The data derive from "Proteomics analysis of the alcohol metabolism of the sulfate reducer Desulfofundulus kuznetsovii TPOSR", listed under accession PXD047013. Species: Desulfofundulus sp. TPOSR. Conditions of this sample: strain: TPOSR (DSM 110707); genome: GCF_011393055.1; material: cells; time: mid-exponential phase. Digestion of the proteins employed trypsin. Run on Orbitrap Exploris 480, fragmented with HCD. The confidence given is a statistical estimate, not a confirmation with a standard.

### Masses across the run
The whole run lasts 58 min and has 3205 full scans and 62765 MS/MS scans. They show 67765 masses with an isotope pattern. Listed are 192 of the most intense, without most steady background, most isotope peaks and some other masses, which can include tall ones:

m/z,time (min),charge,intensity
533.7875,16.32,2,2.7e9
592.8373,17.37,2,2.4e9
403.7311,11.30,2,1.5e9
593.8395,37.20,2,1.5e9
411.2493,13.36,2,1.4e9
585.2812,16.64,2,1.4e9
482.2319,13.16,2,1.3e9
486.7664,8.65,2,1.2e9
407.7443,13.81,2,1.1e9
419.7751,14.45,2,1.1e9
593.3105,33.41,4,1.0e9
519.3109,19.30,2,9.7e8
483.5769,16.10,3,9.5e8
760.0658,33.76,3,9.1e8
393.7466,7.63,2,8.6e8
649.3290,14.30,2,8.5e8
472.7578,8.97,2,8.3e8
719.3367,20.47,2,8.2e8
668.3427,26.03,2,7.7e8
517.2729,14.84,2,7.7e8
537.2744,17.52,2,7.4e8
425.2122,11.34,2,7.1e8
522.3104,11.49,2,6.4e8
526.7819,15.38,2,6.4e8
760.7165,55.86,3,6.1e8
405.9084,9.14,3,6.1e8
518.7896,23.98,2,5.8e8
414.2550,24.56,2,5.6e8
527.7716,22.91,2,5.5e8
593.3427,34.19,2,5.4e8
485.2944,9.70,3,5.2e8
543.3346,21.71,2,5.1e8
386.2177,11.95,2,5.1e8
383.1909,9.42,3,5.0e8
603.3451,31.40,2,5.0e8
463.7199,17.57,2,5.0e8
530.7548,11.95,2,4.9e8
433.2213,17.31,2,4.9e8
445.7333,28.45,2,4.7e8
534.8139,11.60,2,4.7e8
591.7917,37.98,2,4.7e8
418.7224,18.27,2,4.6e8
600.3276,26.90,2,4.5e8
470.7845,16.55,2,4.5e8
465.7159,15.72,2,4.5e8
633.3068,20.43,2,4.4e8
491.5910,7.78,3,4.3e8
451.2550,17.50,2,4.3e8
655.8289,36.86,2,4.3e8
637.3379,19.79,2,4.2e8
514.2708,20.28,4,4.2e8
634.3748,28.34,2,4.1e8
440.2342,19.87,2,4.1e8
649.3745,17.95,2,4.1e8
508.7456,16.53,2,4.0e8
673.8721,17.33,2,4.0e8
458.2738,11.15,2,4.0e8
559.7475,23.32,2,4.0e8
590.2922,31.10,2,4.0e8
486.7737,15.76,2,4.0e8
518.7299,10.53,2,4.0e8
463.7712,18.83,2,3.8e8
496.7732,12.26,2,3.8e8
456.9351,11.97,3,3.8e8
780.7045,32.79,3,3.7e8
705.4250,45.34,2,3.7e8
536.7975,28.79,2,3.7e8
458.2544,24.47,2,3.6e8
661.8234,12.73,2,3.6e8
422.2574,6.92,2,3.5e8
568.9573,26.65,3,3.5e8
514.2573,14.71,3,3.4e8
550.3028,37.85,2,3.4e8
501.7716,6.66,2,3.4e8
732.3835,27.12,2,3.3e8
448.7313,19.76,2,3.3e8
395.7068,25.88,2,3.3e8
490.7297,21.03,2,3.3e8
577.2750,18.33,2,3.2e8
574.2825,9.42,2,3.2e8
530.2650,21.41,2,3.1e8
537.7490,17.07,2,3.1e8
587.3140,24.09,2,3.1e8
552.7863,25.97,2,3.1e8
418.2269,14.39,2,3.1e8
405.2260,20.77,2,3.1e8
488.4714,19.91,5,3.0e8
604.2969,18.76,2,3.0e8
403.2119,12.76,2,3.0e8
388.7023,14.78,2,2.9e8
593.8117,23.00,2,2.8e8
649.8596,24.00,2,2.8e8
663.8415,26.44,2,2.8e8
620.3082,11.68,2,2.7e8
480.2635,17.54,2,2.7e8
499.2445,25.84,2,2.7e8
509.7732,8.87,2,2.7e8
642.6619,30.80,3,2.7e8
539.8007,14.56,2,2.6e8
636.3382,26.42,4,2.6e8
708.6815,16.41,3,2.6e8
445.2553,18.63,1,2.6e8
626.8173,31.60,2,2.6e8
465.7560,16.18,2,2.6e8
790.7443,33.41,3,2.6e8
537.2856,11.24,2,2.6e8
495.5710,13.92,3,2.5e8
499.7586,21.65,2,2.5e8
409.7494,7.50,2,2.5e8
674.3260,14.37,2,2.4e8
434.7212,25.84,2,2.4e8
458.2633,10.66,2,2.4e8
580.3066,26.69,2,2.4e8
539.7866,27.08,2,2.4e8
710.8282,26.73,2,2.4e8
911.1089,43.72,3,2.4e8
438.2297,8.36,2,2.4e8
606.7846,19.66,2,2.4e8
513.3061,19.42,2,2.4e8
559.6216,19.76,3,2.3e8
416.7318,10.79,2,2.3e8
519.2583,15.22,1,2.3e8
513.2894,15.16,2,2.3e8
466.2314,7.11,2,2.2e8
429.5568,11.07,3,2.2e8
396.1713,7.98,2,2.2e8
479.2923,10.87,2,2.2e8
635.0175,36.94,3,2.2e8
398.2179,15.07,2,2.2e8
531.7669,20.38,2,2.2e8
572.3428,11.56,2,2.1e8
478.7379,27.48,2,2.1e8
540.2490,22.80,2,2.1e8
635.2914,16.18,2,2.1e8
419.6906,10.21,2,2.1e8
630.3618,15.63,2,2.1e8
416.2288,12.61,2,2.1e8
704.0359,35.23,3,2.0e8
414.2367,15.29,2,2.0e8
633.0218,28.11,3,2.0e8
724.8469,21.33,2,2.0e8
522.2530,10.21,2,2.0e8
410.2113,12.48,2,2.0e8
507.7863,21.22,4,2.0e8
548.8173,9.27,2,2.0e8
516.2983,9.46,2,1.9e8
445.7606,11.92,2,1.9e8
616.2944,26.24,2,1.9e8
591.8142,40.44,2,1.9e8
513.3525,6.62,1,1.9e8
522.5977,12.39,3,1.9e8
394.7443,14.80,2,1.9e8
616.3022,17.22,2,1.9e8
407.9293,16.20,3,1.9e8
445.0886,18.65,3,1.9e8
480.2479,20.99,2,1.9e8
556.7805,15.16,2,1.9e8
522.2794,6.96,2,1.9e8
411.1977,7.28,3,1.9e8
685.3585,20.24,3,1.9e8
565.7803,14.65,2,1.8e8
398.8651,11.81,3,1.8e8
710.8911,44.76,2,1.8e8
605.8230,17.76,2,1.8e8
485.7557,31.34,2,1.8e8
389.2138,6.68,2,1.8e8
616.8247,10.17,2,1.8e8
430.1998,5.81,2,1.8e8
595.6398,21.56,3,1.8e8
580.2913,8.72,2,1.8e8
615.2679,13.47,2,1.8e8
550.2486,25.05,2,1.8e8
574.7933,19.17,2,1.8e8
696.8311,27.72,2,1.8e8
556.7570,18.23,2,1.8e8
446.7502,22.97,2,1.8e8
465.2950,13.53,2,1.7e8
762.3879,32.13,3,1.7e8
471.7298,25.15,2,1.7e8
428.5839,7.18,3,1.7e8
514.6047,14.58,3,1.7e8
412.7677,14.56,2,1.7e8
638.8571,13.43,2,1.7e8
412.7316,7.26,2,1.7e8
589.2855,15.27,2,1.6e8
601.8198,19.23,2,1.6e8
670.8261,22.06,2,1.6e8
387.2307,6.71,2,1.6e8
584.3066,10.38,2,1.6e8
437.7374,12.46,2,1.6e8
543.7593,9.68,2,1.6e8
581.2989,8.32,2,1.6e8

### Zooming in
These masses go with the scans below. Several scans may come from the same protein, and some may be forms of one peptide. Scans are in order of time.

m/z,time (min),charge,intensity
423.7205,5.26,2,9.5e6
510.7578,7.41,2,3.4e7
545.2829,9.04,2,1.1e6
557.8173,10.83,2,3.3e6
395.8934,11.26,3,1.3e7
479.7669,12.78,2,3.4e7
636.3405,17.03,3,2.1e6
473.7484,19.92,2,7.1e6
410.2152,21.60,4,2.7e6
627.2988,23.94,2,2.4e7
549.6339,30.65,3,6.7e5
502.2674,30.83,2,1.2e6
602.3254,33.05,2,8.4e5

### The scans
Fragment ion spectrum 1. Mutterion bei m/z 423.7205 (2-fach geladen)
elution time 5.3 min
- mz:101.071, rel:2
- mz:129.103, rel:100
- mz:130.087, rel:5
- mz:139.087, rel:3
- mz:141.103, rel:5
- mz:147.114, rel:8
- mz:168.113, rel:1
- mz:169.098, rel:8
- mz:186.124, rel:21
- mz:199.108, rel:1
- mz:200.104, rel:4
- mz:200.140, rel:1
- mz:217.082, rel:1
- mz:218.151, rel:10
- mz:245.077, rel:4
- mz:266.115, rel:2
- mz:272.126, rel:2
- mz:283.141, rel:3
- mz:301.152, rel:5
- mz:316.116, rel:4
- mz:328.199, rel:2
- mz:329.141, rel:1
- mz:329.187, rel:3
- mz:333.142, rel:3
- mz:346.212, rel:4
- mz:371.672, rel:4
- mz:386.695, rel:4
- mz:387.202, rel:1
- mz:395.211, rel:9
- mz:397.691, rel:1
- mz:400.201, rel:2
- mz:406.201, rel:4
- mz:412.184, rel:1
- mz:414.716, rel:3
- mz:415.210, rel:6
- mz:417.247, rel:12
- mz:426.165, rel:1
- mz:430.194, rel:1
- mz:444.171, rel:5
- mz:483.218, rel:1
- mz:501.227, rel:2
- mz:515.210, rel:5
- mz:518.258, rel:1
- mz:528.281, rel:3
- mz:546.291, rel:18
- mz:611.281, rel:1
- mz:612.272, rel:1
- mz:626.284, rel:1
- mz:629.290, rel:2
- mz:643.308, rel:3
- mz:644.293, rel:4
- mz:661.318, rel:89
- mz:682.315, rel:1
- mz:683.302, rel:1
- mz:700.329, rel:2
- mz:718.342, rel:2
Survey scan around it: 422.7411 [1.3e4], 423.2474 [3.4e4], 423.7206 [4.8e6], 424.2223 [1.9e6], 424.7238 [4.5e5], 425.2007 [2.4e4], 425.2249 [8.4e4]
Putative peptide: GKDEAQAK 0.99
Protein: 3-methyl-2-oxobutanoate hydroxymethyltransferase (panB, A0A1M6DZG1, Desulfofundulus thermosubterraneus)
Labelled peaks: 147.114 is y1 +K | 218.151 is y2 +A | 346.212 is y3 +Q | 417.247 is y4 +A | 546.291 is y5 +E | 661.318 is y6 +D | 395.211 is y7^2 +K | 186.124 is b2 +GK | 301.152 is b3 +D | 430.194 is b4 +E | 501.227 is b5 +A | 629.290 is b6 +Q | 700.329 is b7 +A | 129.103 is y1-H2O | 130.087 is y1-NH3 | 200.140 is y2-H2O | 328.199 is y3-H2O | 329.187 is y3-NH3 | 528.281 is y5-H2O | 643.308 is y6-H2O | 644.293 is y6-NH3 | 386.695 is y7-NH3^2 | 168.113 is b2-H2O | 169.098 is b2-NH3 | 283.141 is b3-H2O | 412.184 is b4-H2O | 483.218 is b5-H2O | 611.281 is b6-H2O | 682.315 is b7-H2O | 683.302 is b7-NH3 | 414.716 is precursor-H2O^2 | 415.210 is precursor-NH3^2 | 200.104 is internal-AQ | 217.082 is internal-DE-CO | 245.077 is internal-DE | 316.116 is internal-DEA | 444.171 is internal-DEAQ | 101.071 is imm Q

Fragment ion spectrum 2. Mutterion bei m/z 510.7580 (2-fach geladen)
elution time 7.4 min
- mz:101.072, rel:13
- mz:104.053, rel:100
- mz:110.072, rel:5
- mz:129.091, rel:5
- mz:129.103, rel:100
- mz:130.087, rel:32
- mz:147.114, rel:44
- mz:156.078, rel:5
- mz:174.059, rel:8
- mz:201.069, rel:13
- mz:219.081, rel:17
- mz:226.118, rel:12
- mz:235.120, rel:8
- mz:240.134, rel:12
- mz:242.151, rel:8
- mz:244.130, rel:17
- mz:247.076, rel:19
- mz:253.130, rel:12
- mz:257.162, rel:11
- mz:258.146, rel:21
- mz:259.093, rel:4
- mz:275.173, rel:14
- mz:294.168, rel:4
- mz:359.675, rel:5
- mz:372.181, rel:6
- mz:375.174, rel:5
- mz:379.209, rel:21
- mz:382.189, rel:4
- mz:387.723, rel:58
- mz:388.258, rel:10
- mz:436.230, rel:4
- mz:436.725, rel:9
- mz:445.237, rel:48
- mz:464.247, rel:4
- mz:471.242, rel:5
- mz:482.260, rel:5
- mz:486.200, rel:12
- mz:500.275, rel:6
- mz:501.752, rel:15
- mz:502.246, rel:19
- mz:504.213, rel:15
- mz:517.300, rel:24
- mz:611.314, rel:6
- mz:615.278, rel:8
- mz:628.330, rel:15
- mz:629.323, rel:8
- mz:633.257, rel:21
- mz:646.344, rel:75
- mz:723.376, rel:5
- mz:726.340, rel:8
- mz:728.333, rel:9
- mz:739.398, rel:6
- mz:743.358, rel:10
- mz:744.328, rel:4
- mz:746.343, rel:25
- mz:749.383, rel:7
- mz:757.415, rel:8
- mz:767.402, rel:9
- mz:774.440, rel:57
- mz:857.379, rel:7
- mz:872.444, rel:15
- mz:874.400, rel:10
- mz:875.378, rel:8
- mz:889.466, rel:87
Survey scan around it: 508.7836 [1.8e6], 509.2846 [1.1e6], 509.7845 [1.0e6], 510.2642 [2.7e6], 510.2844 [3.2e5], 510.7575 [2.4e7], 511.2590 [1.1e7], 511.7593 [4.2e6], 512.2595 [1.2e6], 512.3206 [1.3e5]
Putative peptide: MDKEELQK 0.99
Protein: 2Fe-2S iron-sulfur cluster binding domain-containing protein (SAMN02745219_03088, A0A1M6L940, Desulfofundulus thermosubterraneus)
Labelled peaks: 147.114 is y1 +K | 275.173 is y2 +Q | 388.258 is y3 +L | 517.300 is y4 +E | 646.344 is y5 +E | 774.440 is y6 +K | 387.723 is y6^2 | 889.466 is y7 +D | 445.237 is y7^2 | 247.076 is b2 +MD | 375.174 is b3 +K | 504.213 is b4 +E | 633.257 is b5 +E | 746.343 is b6 +L | 874.400 is b7 +Q | 129.103 is y1-H2O | 130.087 is y1-NH3 | 257.162 is y2-H2O | 258.146 is y2-NH3 | 500.275 is y4-NH3 | 628.330 is y5-H2O | 629.323 is y5-NH3 | 757.415 is y6-NH3 | 379.209 is y6-NH3^2 | 872.444 is y7-NH3 | 436.230 is y7-H2O^2 | 436.725 is y7-NH3^2 | 486.200 is b4-H2O | 728.333 is b6-H2O | 857.379 is b7-NH3 | 219.081 is a2 | 501.752 is precursor-H2O^2 | 502.246 is precursor-NH3^2 | 242.151 is internal-LQ | 244.130 is internal-DK | 259.093 is internal-EE | 372.181 is internal-EEL | 101.072 is imm Q | 104.053 is imm M

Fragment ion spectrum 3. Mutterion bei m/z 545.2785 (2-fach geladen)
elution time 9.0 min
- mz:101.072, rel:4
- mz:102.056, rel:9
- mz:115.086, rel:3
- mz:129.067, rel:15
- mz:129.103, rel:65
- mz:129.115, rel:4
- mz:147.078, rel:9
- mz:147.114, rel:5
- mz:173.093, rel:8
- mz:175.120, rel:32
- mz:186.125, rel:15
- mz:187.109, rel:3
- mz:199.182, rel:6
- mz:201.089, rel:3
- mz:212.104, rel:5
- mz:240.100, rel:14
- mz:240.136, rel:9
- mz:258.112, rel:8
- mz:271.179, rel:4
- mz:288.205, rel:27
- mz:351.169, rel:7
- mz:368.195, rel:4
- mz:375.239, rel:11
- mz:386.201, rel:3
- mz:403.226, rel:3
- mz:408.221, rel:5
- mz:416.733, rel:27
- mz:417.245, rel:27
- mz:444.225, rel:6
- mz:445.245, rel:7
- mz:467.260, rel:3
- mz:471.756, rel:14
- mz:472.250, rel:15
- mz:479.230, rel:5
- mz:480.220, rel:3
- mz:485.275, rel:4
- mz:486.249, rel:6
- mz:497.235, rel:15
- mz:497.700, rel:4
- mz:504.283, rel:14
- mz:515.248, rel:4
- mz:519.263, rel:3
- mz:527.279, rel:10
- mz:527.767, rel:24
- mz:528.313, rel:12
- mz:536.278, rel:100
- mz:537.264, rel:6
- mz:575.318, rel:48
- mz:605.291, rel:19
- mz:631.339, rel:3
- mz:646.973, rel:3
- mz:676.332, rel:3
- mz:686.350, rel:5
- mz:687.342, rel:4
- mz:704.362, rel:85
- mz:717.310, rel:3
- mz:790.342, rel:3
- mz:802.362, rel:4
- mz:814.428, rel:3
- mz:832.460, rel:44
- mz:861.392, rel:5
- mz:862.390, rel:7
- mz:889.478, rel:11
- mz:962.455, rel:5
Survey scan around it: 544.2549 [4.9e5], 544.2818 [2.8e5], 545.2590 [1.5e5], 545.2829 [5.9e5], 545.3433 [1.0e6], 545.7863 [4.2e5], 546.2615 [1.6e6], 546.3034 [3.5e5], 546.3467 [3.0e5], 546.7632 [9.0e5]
Putative peptide: AEGKVSDDLR 0.90
Protein: Bifunctional purine biosynthesis protein PurH (purH, A0A1M6IV41, Desulfofundulus thermosubterraneus)
Labelled peaks: 175.120 is y1 +R | 288.205 is y2 +L | 403.226 is y3 +D | 605.291 is y5 +SD | 704.362 is y6 +V | 832.460 is y7 +K | 416.733 is y7^2 | 889.478 is y8 +G | 445.245 is y8^2 | 201.089 is b2 +AE | 258.112 is b3 +G | 386.201 is b4 +K | 485.275 is b5 +V | 687.342 is b7 +SD | 802.362 is b8 +D | 271.179 is y2-NH3 | 686.350 is y6-H2O | 408.221 is y7-NH3^2 | 240.100 is b3-H2O | 368.195 is b4-H2O | 467.260 is b5-H2O | 173.093 is a2 | 536.278 is precursor-H2O^2 | 186.125 is internal-GK | 187.109 is internal-VS | 102.056 is imm E | 129.115 is imm R

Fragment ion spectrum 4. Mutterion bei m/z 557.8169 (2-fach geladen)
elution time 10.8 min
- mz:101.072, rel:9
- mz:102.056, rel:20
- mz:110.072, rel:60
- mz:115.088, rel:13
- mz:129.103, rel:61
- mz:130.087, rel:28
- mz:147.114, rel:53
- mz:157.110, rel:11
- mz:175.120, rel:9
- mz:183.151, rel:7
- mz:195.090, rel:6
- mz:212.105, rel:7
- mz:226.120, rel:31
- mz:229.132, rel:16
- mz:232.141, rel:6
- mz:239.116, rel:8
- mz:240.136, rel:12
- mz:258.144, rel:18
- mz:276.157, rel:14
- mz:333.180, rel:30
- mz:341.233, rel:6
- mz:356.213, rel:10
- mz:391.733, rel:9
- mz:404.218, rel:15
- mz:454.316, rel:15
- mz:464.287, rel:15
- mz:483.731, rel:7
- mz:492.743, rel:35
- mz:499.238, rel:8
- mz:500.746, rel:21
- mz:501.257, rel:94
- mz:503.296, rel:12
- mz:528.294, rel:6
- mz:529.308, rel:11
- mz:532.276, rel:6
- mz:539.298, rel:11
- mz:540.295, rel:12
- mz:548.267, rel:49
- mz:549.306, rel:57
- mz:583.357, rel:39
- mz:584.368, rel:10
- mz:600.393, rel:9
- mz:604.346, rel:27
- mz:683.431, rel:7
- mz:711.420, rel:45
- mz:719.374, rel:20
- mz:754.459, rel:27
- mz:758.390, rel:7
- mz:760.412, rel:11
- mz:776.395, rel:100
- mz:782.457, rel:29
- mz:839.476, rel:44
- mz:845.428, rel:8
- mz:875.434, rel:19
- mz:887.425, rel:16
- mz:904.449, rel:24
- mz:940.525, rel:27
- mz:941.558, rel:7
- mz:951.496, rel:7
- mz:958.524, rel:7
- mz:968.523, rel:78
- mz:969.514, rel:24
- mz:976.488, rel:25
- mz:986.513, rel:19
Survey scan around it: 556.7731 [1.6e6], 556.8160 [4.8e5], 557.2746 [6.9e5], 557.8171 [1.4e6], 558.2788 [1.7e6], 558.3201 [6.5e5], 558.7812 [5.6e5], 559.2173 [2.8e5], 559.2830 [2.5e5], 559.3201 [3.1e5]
Putative peptide: RIALEQAGEK 0.99
Protein: Bifunctional purine biosynthesis protein PurH (purH, A0A1M6IV41, Desulfofundulus thermosubterraneus)
Labelled peaks: 147.114 is y1 +K | 276.157 is y2 +E | 333.180 is y3 +G | 404.218 is y4 +A | 532.276 is y5 +Q | 958.524 is y9 | 341.233 is b3 +RIA | 454.316 is b4 +L | 583.357 is b5 +E | 711.420 is b6 +Q | 356.213 is b6^2 | 782.457 is b7 +A | 391.733 is b7^2 | 839.476 is b8 +G | 968.523 is b9 +E | 129.103 is y1-H2O | 130.087 is y1-NH3 | 258.144 is y2-H2O | 940.525 is y9-H2O | 951.496 is b9-NH3 | 754.459 is a7 | 549.306 is precursor-NH3^2 | 101.072 is imm Q | 102.056 is imm E

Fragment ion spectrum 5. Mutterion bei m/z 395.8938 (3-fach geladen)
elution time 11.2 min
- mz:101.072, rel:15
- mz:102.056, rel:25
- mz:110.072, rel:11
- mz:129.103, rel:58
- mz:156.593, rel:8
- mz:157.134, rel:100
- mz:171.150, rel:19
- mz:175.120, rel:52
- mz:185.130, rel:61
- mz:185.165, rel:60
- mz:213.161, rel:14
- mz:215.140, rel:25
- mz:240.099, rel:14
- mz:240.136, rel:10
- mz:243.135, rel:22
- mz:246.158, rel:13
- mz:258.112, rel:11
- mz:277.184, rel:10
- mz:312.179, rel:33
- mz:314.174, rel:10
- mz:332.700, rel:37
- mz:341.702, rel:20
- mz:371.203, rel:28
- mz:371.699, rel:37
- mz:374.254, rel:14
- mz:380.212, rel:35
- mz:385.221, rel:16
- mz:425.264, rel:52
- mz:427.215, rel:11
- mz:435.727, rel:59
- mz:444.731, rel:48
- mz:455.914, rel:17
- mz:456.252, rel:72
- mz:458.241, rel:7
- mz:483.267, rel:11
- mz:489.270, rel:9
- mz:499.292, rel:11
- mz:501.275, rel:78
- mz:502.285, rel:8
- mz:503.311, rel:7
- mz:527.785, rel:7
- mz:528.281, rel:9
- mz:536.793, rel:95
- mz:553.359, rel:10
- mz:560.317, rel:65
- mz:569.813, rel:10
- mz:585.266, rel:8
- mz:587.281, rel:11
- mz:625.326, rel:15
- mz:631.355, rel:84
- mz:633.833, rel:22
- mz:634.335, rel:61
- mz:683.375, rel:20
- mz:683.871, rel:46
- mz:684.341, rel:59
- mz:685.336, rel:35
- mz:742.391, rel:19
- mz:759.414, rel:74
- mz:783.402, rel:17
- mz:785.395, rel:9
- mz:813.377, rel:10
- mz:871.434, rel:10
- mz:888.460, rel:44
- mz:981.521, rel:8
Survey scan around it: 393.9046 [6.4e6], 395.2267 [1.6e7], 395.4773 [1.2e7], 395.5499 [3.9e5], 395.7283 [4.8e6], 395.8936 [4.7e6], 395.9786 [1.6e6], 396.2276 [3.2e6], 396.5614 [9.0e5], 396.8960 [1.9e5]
Putative peptide: IALEQAGEKAR 0.99
Protein: Bifunctional purine biosynthesis protein PurH (purH, A0A1M6IV41, Desulfofundulus thermosubterraneus)
Labelled peaks: 175.120 is y1 +R | 246.158 is y2 +A | 374.254 is y3 +K | 560.317 is y5 +GE | 631.355 is y6 +A | 759.414 is y7 +Q | 380.212 is y7^2 | 888.460 is y8 +E | 444.731 is y8^2 | 501.275 is y9^2 +L | 536.793 is y10^2 +A | 185.130 is b2 +IA | 683.375 is b7 | 742.391 is y7-NH3 | 371.203 is y7-H2O^2 | 371.699 is y7-NH3^2 | 871.434 is y8-NH3 | 435.727 is y8-H2O^2 | 527.785 is y10-H2O^2 | 528.281 is y10-NH3^2 | 157.134 is a2 | 215.140 is internal-LE-CO | 240.099 is internal-EQ-H2O | 243.135 is internal-LE | 258.112 is internal-EQ | 314.174 is internal-ALE | 101.072 is imm Q | 102.056 is imm E

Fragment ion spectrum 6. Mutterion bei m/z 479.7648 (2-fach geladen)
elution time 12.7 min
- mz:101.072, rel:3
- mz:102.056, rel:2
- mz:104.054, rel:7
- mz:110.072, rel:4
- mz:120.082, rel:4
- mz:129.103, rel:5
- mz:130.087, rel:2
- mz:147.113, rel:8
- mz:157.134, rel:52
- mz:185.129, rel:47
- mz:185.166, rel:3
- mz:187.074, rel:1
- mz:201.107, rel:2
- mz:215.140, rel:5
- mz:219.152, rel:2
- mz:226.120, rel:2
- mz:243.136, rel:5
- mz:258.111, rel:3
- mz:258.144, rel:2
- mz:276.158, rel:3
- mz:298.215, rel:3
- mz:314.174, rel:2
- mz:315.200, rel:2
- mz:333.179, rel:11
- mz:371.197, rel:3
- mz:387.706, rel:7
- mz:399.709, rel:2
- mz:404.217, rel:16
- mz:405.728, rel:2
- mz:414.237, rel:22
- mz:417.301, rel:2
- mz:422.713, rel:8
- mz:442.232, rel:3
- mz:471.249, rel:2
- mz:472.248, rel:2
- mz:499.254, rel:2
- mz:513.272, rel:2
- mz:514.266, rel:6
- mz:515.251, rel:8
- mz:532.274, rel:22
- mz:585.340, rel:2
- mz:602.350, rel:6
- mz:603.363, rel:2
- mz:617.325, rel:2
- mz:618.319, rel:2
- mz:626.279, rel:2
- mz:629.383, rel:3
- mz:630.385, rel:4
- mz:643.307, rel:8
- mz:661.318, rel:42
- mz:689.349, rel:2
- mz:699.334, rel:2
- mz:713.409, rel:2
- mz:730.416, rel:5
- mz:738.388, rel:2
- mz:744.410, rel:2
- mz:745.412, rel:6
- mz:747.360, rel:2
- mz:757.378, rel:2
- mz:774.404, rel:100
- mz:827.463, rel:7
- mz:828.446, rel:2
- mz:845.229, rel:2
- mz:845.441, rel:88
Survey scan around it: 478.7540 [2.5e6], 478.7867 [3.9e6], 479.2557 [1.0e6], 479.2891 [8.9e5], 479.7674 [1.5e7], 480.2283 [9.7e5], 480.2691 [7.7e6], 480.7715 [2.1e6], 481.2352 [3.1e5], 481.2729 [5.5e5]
Compared with scan 4, this peptide measures about 156.10 Da lighter. Recurring here: scan 4's y1, y2, y3, y4 and y5. Moved by the same mass: scan 4's b3 to 185.129 (b2 here), b4 to 298.215 (b3 here).
Putative peptide: IALEQAGEK 0.99
Protein: Bifunctional purine biosynthesis protein PurH (purH, A0A1M6IV41, Desulfofundulus thermosubterraneus)
Labelled peaks: 147.113 is y1 +K | 276.158 is y2 +E | 333.179 is y3 +G | 404.217 is y4 +A | 532.274 is y5 +Q | 661.318 is y6 +E | 774.404 is y7 +L | 387.706 is y7^2 | 845.441 is y8 +A | 185.129 is b2 +IA | 298.215 is b3 +L | 129.103 is y1-H2O | 130.087 is y1-NH3 | 258.144 is y2-H2O | 514.266 is y5-H2O | 515.251 is y5-NH3 | 643.307 is y6-H2O | 757.378 is y7-NH3 | 157.134 is a2 | 471.249 is precursor-NH3^2 | 187.074 is internal-GE | 215.140 is internal-LE-CO | 243.136 is internal-LE | 258.111 is internal-EQ | 314.174 is internal-ALE | 371.197 is internal-LEQ | 442.232 is internal-ALEQ | 101.072 is imm Q | 102.056 is imm E

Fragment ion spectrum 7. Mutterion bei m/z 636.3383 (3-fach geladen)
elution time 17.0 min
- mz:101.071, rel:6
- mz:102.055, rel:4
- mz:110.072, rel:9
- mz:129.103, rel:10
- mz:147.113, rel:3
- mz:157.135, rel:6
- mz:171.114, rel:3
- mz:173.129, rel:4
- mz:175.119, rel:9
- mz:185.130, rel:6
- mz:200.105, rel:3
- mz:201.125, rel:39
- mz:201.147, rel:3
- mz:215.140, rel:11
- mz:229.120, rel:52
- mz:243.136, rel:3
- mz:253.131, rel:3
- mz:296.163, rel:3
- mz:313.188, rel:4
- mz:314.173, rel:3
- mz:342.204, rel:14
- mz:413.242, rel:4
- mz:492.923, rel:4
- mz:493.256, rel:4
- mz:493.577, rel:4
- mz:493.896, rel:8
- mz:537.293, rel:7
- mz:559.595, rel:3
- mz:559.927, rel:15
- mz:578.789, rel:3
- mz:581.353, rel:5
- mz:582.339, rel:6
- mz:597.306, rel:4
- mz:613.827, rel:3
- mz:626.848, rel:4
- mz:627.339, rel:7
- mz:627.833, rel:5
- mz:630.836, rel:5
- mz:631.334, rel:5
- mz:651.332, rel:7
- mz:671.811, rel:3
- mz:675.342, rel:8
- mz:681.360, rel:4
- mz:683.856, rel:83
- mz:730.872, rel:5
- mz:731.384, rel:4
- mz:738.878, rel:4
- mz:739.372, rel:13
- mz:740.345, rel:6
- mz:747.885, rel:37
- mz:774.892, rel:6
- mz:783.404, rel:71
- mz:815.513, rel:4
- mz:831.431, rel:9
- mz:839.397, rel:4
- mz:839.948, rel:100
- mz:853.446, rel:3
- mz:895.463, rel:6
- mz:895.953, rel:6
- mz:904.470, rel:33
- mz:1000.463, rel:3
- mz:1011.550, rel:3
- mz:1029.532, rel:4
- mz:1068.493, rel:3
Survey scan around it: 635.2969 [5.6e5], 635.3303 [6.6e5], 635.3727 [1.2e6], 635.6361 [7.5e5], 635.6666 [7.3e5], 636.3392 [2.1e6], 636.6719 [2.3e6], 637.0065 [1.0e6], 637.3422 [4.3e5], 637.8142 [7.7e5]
Putative peptide: VELAQPLRYGENPHQR 0.99
Protein: Bifunctional purine biosynthesis protein PurH (purH, A0A1M6IV41, Desulfofundulus thermosubterraneus)
Labelled peaks: 175.119 is y1 +R | 537.293 is y4 +PHQ | 651.332 is y5 +N | 1000.463 is y8 +YGE | 578.789 is y9^2 +R | 683.856 is y11^2 +PL | 747.885 is y12^2 +Q | 783.404 is y13^2 +A | 839.948 is y14^2 +L | 904.470 is y15^2 +E | 229.120 is b2 +VE | 342.204 is b3 +L | 413.242 is b4 +A | 675.342 is y11-NH3^2 | 738.878 is y12-H2O^2 | 739.372 is y12-NH3^2 | 774.892 is y13-NH3^2 | 831.431 is y14-NH3^2 | 895.463 is y15-H2O^2 | 895.953 is y15-NH3^2 | 201.125 is a2 | 157.135 is internal-LA-CO | 185.130 is internal-LA | 200.105 is internal-AQ | 215.140 is internal-EL-CO | 243.136 is internal-EL | 296.163 is internal-ELA-H2O | 313.188 is internal-LAQ | 314.173 is internal-ELA | 101.071 is imm Q | 102.055 is imm E | 110.072 is imm H

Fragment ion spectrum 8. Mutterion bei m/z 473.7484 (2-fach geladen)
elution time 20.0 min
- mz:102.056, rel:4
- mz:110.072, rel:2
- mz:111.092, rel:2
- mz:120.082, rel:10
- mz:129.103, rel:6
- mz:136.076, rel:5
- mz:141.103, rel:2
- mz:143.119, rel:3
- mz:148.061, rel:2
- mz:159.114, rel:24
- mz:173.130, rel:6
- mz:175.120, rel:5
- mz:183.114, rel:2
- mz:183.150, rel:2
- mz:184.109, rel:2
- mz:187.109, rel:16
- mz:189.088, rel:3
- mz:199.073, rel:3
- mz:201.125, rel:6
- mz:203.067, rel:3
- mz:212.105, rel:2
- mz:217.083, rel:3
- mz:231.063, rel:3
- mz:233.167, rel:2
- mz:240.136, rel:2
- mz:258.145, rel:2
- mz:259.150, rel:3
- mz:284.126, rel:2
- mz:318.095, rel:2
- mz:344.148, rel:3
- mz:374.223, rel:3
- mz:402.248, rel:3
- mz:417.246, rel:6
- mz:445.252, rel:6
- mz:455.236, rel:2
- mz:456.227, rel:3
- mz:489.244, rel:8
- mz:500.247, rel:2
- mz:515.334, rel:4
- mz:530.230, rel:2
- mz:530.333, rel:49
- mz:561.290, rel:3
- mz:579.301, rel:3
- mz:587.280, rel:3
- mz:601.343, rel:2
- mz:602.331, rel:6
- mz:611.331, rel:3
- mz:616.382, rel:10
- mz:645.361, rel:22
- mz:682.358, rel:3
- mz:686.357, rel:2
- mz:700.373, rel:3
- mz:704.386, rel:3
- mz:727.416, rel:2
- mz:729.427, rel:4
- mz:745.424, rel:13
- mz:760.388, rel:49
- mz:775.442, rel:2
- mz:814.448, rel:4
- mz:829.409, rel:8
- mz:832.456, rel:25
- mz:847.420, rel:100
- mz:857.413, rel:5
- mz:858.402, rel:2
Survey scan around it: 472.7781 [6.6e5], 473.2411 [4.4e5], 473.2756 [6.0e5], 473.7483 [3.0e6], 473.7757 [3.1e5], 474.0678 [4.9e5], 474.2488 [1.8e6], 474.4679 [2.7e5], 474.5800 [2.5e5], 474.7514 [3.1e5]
Putative peptide: VSDDLRLE 0.99
Protein: Bifunctional purine biosynthesis protein PurH (purH, A0A1M6IV41, Desulfofundulus thermosubterraneus)
Labelled peaks: 148.061 is y1 +E | 417.246 is y3 +RL | 530.333 is y4 +L | 645.361 is y5 +D | 760.388 is y6 +D | 847.420 is y7 +S | 187.109 is b2 +VS | 686.357 is b6 | 829.409 is y7-H2O | 284.126 is b3-H2O | 159.114 is a2 | 203.067 is internal-SD | 231.063 is internal-DD | 318.095 is internal-SDD | 344.148 is internal-DDL | 500.247 is internal-DDLR | 102.056 is imm E

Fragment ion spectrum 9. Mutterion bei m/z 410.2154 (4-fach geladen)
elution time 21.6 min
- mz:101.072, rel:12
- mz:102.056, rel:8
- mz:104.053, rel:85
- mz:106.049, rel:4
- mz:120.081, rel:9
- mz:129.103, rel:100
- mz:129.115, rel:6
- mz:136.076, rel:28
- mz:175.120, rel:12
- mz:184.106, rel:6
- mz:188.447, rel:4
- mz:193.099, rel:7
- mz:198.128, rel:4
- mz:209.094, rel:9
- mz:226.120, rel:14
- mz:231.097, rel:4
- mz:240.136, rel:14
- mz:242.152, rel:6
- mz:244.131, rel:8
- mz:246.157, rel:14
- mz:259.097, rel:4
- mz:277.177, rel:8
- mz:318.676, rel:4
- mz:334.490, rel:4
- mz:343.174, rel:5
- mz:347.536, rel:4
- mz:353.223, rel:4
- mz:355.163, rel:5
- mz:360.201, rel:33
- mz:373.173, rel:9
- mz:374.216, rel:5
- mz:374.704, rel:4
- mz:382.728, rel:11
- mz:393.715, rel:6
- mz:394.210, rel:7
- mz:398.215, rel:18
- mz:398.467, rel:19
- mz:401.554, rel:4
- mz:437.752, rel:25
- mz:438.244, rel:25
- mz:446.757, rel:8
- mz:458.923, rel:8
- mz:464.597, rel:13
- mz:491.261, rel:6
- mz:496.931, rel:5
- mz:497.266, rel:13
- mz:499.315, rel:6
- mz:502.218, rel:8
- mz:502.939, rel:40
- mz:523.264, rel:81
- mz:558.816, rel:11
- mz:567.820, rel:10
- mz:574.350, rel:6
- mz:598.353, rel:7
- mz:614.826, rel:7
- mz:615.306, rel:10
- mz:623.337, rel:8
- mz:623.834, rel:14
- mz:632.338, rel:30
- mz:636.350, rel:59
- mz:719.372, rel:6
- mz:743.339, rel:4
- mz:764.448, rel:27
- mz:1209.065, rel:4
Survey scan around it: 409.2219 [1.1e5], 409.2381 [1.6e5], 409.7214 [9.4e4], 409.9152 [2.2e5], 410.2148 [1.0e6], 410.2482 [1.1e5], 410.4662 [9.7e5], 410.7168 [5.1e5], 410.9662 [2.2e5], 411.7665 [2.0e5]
Putative peptide: MDKEELQKLYNAR 0.99
Protein: 2Fe-2S iron-sulfur cluster binding domain-containing protein (SAMN02745219_03088, A0A1M6L940, Desulfofundulus thermosubterraneus)
Labelled peaks: 175.120 is y1 +R | 246.157 is y2 +A | 360.201 is y3 +N | 523.264 is y4 +Y | 636.350 is y5 +L | 318.676 is y5^2 | 764.448 is y6 +K | 382.728 is y6^2 | 446.757 is y7^2 +Q | 567.820 is y9^2 +EL | 632.338 is y10^2 +E | 464.597 is y11^3 +K | 502.939 is y12^3 +D | 343.174 is y3-NH3 | 374.216 is y6-NH3^2 | 438.244 is y7-NH3^2 | 558.816 is y9-H2O^2 | 623.337 is y10-H2O^2 | 623.834 is y10-NH3^2 | 242.152 is internal-LQ | 244.131 is internal-DK | 355.163 is internal-DKE-H2O | 373.173 is internal-DKE | 502.218 is internal-DKEE | 101.072 is imm Q | 102.056 is imm E | 104.053 is imm M | 129.115 is imm R | 136.076 is imm Y

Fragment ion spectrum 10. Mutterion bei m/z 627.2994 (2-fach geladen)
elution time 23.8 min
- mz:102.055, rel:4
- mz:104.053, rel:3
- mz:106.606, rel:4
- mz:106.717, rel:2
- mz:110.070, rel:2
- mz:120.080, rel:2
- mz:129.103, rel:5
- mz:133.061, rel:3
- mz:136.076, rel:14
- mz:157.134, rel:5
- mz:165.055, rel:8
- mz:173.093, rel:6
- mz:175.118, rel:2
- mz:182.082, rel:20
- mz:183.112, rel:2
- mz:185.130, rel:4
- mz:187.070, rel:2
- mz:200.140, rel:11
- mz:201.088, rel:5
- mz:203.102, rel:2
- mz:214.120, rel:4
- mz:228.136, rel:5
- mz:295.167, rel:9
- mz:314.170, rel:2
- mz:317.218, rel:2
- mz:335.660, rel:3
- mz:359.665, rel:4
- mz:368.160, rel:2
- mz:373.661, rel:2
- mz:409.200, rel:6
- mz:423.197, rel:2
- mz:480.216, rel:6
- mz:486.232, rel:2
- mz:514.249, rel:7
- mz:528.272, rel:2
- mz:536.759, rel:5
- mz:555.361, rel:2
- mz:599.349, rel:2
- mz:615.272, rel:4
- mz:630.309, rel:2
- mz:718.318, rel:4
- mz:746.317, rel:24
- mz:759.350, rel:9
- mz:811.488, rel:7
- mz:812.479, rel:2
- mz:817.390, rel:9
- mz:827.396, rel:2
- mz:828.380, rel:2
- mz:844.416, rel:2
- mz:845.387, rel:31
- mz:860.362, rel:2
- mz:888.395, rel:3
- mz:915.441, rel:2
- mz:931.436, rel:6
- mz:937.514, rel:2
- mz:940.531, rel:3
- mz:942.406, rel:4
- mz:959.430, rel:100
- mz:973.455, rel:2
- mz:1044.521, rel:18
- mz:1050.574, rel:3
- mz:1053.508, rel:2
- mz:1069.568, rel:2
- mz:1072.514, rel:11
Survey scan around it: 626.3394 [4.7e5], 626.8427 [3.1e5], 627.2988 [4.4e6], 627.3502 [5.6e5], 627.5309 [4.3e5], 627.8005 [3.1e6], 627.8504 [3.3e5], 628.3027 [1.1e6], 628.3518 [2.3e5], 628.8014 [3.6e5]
Putative peptide: AEEREMVNIY 0.99
Protein: 2Fe-2S iron-sulfur cluster binding domain-containing protein (SAMN02745219_03088, A0A1M6L940, Desulfofundulus thermosubterraneus)
Labelled peaks: 182.082 is y1 +Y | 295.167 is y2 +I | 1053.508 is y8 | 201.088 is b2 +AE | 486.232 is b4 +ER | 615.272 is b5 +E | 746.317 is b6 +M | 373.661 is b6^2 | 845.387 is b7 +V | 423.197 is b7^2 | 959.430 is b8 +N | 480.216 is b8^2 | 1072.514 is b9 +I | 536.759 is b9^2 | 942.406 is b8-NH3 | 173.093 is a2 | 718.318 is a6 | 817.390 is a7 | 931.436 is a8 | 1044.521 is a9 | 200.140 is internal-NI-CO | 214.120 is internal-VN | 228.136 is internal-NI | 102.055 is imm E | 104.053 is imm M | 136.076 is imm Y

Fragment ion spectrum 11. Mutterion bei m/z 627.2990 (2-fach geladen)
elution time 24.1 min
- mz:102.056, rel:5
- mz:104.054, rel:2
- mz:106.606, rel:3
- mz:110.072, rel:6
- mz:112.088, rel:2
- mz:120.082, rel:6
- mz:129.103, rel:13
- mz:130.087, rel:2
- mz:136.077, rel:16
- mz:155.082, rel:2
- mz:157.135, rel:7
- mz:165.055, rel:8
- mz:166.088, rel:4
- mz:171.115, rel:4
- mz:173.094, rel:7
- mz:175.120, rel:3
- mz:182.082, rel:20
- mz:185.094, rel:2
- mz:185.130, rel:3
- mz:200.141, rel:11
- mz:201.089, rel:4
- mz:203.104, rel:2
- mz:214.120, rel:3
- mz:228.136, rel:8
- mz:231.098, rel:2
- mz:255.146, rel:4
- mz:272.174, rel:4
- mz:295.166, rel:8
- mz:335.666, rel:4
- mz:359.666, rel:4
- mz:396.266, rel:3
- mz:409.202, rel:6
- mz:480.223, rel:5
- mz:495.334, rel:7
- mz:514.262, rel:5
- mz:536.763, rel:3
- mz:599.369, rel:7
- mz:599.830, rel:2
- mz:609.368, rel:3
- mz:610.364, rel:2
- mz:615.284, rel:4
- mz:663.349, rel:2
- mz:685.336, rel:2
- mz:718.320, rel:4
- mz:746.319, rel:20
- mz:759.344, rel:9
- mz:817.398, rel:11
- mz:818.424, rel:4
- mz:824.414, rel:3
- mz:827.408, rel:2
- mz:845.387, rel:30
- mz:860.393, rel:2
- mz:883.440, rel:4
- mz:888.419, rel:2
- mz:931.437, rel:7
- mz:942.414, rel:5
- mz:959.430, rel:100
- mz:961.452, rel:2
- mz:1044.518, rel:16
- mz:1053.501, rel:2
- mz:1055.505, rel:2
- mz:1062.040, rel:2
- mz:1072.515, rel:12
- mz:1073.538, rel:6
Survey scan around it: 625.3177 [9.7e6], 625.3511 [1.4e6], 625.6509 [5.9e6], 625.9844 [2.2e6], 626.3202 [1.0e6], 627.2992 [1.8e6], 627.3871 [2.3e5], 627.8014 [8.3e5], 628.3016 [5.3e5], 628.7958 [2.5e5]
The same precursor as scan 10 and at about the same time. The peaks in common include scan 10's b7, b8, b8^2, b9, b9^2, y1, y2 and y8.
Putative peptide: AEEREMVNIY 0.99
Protein: 2Fe-2S iron-sulfur cluster binding domain-containing protein (SAMN02745219_03088, A0A1M6L940, Desulfofundulus thermosubterraneus)
Labelled peaks: 182.082 is y1 +Y | 295.166 is y2 +I | 409.202 is y3 +N | 1053.501 is y8 | 201.089 is b2 +AE | 615.284 is b5 +ERE | 746.319 is b6 +M | 845.387 is b7 +V | 959.430 is b8 +N | 480.223 is b8^2 | 1072.515 is b9 +I | 536.763 is b9^2 | 942.414 is b8-NH3 | 1055.505 is b9-NH3 | 173.094 is a2 | 718.320 is a6 | 817.398 is a7 | 931.437 is a8 | 1044.518 is a9 | 200.141 is internal-NI-CO | 214.120 is internal-VN | 228.136 is internal-NI | 102.056 is imm E | 104.054 is imm M | 112.088 is imm R-NH3 | 136.077 is imm Y

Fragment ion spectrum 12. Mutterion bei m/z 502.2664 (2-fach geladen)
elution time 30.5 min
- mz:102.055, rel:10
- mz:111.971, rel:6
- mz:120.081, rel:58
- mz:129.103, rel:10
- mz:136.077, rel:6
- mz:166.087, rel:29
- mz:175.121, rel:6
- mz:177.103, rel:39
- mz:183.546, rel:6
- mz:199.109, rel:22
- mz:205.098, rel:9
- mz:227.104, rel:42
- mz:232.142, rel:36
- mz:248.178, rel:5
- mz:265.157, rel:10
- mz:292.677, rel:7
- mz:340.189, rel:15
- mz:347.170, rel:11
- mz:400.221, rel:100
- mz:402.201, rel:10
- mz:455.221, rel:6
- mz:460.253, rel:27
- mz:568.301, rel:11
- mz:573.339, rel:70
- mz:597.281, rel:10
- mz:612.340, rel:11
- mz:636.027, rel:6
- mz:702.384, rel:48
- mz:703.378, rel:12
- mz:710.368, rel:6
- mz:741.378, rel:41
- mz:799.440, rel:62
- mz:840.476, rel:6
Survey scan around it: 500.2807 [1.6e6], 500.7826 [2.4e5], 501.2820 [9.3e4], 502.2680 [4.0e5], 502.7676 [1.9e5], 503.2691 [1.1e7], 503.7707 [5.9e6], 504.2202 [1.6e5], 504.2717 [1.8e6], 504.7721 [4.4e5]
Putative peptide: GFPEILDGR 0.99
Protein: Bifunctional purine biosynthesis protein PurH (purH, A0A1M6IV41, Desulfofundulus thermosubterraneus)
Labelled peaks: 175.121 is y1 +R | 232.142 is y2 +G | 347.170 is y3 +D | 460.253 is y4 +L | 573.339 is y5 +I | 702.384 is y6 +E | 799.440 is y7 +P | 400.221 is y7^2 | 205.098 is b2 +GF | 177.103 is a2 | 199.109 is internal-PE-CO | 227.104 is internal-PE | 340.189 is internal-PEI | 568.301 is internal-PEILD | 102.055 is imm E | 120.081 is imm F

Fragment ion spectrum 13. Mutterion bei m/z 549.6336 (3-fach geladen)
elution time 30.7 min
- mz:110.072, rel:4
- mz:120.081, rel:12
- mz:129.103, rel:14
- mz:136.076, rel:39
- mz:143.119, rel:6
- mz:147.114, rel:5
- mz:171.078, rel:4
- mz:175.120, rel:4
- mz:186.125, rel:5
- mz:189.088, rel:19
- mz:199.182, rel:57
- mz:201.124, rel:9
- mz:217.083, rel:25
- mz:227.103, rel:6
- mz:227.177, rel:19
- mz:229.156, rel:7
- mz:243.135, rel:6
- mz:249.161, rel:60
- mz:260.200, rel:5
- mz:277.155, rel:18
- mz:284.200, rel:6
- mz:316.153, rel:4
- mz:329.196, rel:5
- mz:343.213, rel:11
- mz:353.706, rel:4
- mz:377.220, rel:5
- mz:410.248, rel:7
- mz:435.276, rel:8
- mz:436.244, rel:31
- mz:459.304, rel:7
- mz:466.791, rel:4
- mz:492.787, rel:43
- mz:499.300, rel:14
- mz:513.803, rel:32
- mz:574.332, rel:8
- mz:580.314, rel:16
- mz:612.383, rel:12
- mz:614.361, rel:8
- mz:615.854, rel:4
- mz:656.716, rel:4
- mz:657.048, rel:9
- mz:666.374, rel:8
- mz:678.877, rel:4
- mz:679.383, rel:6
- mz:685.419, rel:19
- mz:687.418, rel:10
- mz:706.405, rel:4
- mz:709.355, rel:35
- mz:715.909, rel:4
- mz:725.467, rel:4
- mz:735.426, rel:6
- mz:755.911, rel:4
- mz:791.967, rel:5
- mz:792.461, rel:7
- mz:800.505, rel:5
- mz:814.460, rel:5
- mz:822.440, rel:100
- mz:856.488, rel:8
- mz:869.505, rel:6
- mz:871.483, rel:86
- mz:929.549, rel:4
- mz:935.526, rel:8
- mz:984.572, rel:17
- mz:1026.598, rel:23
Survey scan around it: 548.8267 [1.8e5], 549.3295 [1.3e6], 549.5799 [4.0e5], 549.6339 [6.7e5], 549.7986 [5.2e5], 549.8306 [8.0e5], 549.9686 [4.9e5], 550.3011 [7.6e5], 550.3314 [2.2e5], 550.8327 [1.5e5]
Putative peptide: SEVTGFPEILDGRVK 0.99
Protein: Bifunctional purine biosynthesis protein PurH (purH, A0A1M6IV41, Desulfofundulus thermosubterraneus)
Labelled peaks: 147.114 is y1 +K | 459.304 is y4 +GRV | 574.332 is y5 +D | 687.418 is y6 +L | 800.505 is y7 +I | 929.549 is y8 +E | 1026.598 is y9 +P | 513.803 is y9^2 | 615.854 is y11^2 +GF | 666.374 is y12^2 +T | 715.909 is y13^2 +V | 217.083 is b2 +SE | 316.153 is b3 +V | 129.103 is y1-H2O | 229.156 is y2-NH3 | 189.088 is a2 | 120.081 is imm F

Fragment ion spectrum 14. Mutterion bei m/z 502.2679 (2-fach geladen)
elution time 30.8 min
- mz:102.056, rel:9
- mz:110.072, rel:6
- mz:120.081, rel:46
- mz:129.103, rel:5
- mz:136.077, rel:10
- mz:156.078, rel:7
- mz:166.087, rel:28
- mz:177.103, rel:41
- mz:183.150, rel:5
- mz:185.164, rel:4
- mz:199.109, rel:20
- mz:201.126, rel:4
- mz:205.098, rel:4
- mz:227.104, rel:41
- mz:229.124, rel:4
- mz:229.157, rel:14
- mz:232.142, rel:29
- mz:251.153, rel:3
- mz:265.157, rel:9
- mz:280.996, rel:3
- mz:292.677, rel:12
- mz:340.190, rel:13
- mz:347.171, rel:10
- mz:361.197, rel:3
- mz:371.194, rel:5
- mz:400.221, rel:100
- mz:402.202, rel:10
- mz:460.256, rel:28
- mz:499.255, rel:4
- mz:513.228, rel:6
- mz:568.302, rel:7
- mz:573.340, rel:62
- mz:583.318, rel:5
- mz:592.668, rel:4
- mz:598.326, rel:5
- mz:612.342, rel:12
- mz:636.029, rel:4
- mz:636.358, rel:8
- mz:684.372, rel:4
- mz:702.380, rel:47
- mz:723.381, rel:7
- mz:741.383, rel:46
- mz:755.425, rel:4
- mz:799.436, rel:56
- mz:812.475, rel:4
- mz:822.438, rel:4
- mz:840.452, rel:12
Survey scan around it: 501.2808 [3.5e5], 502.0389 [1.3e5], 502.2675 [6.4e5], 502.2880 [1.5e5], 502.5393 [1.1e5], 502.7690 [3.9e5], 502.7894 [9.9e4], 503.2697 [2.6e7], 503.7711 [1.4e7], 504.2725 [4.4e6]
Same precursor as scan 12 and at about the same time. The peaks in common include scan 12's b2, y2, y3, y4, y5, y6, y7 and y7^2.
Putative peptide: GFPEILDGR 0.99
Protein: Bifunctional purine biosynthesis protein PurH (purH, A0A1M6IV41, Desulfofundulus thermosubterraneus)
Labelled peaks: 232.142 is y2 +GR | 347.171 is y3 +D | 460.256 is y4 +L | 573.340 is y5 +I | 702.380 is y6 +E | 799.436 is y7 +P | 400.221 is y7^2 | 205.098 is b2 +GF | 684.372 is y6-H2O | 177.103 is a2 | 199.109 is internal-PE-CO | 227.104 is internal-PE | 340.190 is internal-PEI | 568.302 is internal-PEILD | 102.056 is imm E | 120.081 is imm F

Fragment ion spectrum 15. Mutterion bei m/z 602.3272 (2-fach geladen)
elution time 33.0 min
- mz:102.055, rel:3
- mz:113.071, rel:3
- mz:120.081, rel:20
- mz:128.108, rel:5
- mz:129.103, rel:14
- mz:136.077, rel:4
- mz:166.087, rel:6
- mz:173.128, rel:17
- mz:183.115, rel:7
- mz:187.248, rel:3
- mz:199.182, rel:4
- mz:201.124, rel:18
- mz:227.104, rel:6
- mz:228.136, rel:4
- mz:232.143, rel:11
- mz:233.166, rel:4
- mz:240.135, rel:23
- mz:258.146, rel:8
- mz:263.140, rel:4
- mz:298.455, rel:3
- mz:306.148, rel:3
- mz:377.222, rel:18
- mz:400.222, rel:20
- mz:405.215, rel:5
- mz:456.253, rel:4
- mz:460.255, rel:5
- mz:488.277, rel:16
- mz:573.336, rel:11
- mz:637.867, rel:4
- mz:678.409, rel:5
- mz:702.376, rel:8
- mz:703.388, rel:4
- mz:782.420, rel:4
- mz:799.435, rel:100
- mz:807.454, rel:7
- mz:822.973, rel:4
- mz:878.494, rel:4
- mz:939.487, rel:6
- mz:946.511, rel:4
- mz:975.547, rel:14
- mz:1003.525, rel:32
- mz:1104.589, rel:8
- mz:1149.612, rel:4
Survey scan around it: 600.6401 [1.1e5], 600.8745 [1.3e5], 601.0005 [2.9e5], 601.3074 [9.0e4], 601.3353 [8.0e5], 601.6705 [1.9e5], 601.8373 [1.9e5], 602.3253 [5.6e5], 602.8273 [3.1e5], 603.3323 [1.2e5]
Compared with scan 14, the neutral mass is about 200.12 Da heavier. The peaks in common include scan 14's y2, y4, y5, y6, y7 and y7^2. Moved by the same mass: that scan's b2 to 405.215 (b4 here).
Putative peptide: VTGFPEILDGR 0.99
Protein: Bifunctional purine biosynthesis protein PurH (purH, A0A1M6IV41, Desulfofundulus thermosubterraneus)
Labelled peaks: 232.143 is y2 +GR | 460.255 is y4 +LD | 573.336 is y5 +I | 702.376 is y6 +E | 799.435 is y7 +P | 400.222 is y7^2 | 946.511 is y8 +F | 1003.525 is y9 +G | 1104.589 is y10 +T | 201.124 is b2 +VT | 258.146 is b3 +G | 405.215 is b4 +F | 183.115 is b2-H2O | 240.135 is b3-H2O | 173.128 is a2 | 377.222 is a4 | 227.104 is internal-PE | 306.148 is internal-TGF | 102.055 is imm E | 120.081 is imm F

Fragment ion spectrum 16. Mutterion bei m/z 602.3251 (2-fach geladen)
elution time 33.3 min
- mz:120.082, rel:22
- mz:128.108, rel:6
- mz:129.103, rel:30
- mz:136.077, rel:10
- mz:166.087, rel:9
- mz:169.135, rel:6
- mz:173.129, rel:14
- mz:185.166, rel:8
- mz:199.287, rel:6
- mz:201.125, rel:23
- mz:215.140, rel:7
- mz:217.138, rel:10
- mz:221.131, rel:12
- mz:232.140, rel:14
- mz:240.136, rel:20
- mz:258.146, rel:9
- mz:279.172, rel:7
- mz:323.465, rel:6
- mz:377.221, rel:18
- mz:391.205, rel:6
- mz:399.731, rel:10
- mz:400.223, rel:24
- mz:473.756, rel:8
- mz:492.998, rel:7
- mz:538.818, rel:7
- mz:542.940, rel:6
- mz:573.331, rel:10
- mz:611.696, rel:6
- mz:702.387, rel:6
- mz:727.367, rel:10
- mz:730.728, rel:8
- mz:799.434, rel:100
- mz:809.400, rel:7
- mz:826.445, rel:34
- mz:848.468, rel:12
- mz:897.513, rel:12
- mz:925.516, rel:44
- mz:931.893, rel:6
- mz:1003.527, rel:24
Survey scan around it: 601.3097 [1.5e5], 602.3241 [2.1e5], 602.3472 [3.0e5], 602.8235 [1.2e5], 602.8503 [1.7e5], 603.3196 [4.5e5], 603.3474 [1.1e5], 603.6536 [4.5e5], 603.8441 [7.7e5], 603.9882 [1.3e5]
Same precursor as scan 15 and at about the same time. The peaks in common include that scan's b2, b3, y2, y5, y6, y7, y7^2 and y9.
Putative peptide: VTGFPEILDGR 0.99
Protein: Bifunctional purine biosynthesis protein PurH (purH, A0A1M6IV41, Desulfofundulus thermosubterraneus)
Labelled peaks: 232.140 is y2 +GR | 573.331 is y5 +ILD | 702.387 is y6 +E | 799.434 is y7 +P | 400.223 is y7^2 | 473.756 is y8^2 +F | 1003.527 is y9 +G | 201.125 is b2 +VT | 258.146 is b3 +G | 240.136 is b3-H2O | 173.129 is a2 | 120.082 is imm F

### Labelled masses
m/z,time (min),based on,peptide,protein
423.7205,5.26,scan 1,GKDEAQAK,panB
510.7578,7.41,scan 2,MDKEELQK,2Fe-2S iron-sulfur cluster binding domain-containing protein (A0A1M6L940)
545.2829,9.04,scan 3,AEGKVSDDLR,purH
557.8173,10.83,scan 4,RIALEQAGEK,purH
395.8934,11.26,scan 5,IALEQAGEKAR,purH
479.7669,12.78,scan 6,IALEQAGEK,purH
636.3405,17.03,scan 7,VELAQPLRYGENPHQR,purH
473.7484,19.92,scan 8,VSDDLRLE,purH
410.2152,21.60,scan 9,MDKEELQKLYNAR,2Fe-2S iron-sulfur cluster binding domain-containing protein (A0A1M6L940)
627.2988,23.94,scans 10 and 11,AEEREMVNIY,2Fe-2S iron-sulfur cluster binding domain-containing protein (A0A1M6L940)
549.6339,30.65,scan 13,SEVTGFPEILDGRVK,purH
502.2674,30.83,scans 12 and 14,GFPEILDGR,purH
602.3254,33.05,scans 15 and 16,VTGFPEILDGR,purH

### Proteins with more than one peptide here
- Scans 2, 9, 10 and 11: 3 peptides of 2Fe-2S iron-sulfur cluster binding domain-containing protein (SAMN02745219_03088, A0A1M6L940, Desulfofundulus thermosubterraneus). These scans cover residues 2-11 and 211-223 of its 227 residues.
- Scans 3, 4, 5, 6, 7, 8, 12, 13, 14, 15 and 16: 9 peptides of Bifunctional purine biosynthesis protein PurH (purH, A0A1M6IV41, Desulfofundulus thermosubterraneus). These scans cover residues 48-62, 155-166, 204-219 and 439-450 of its 510 residues.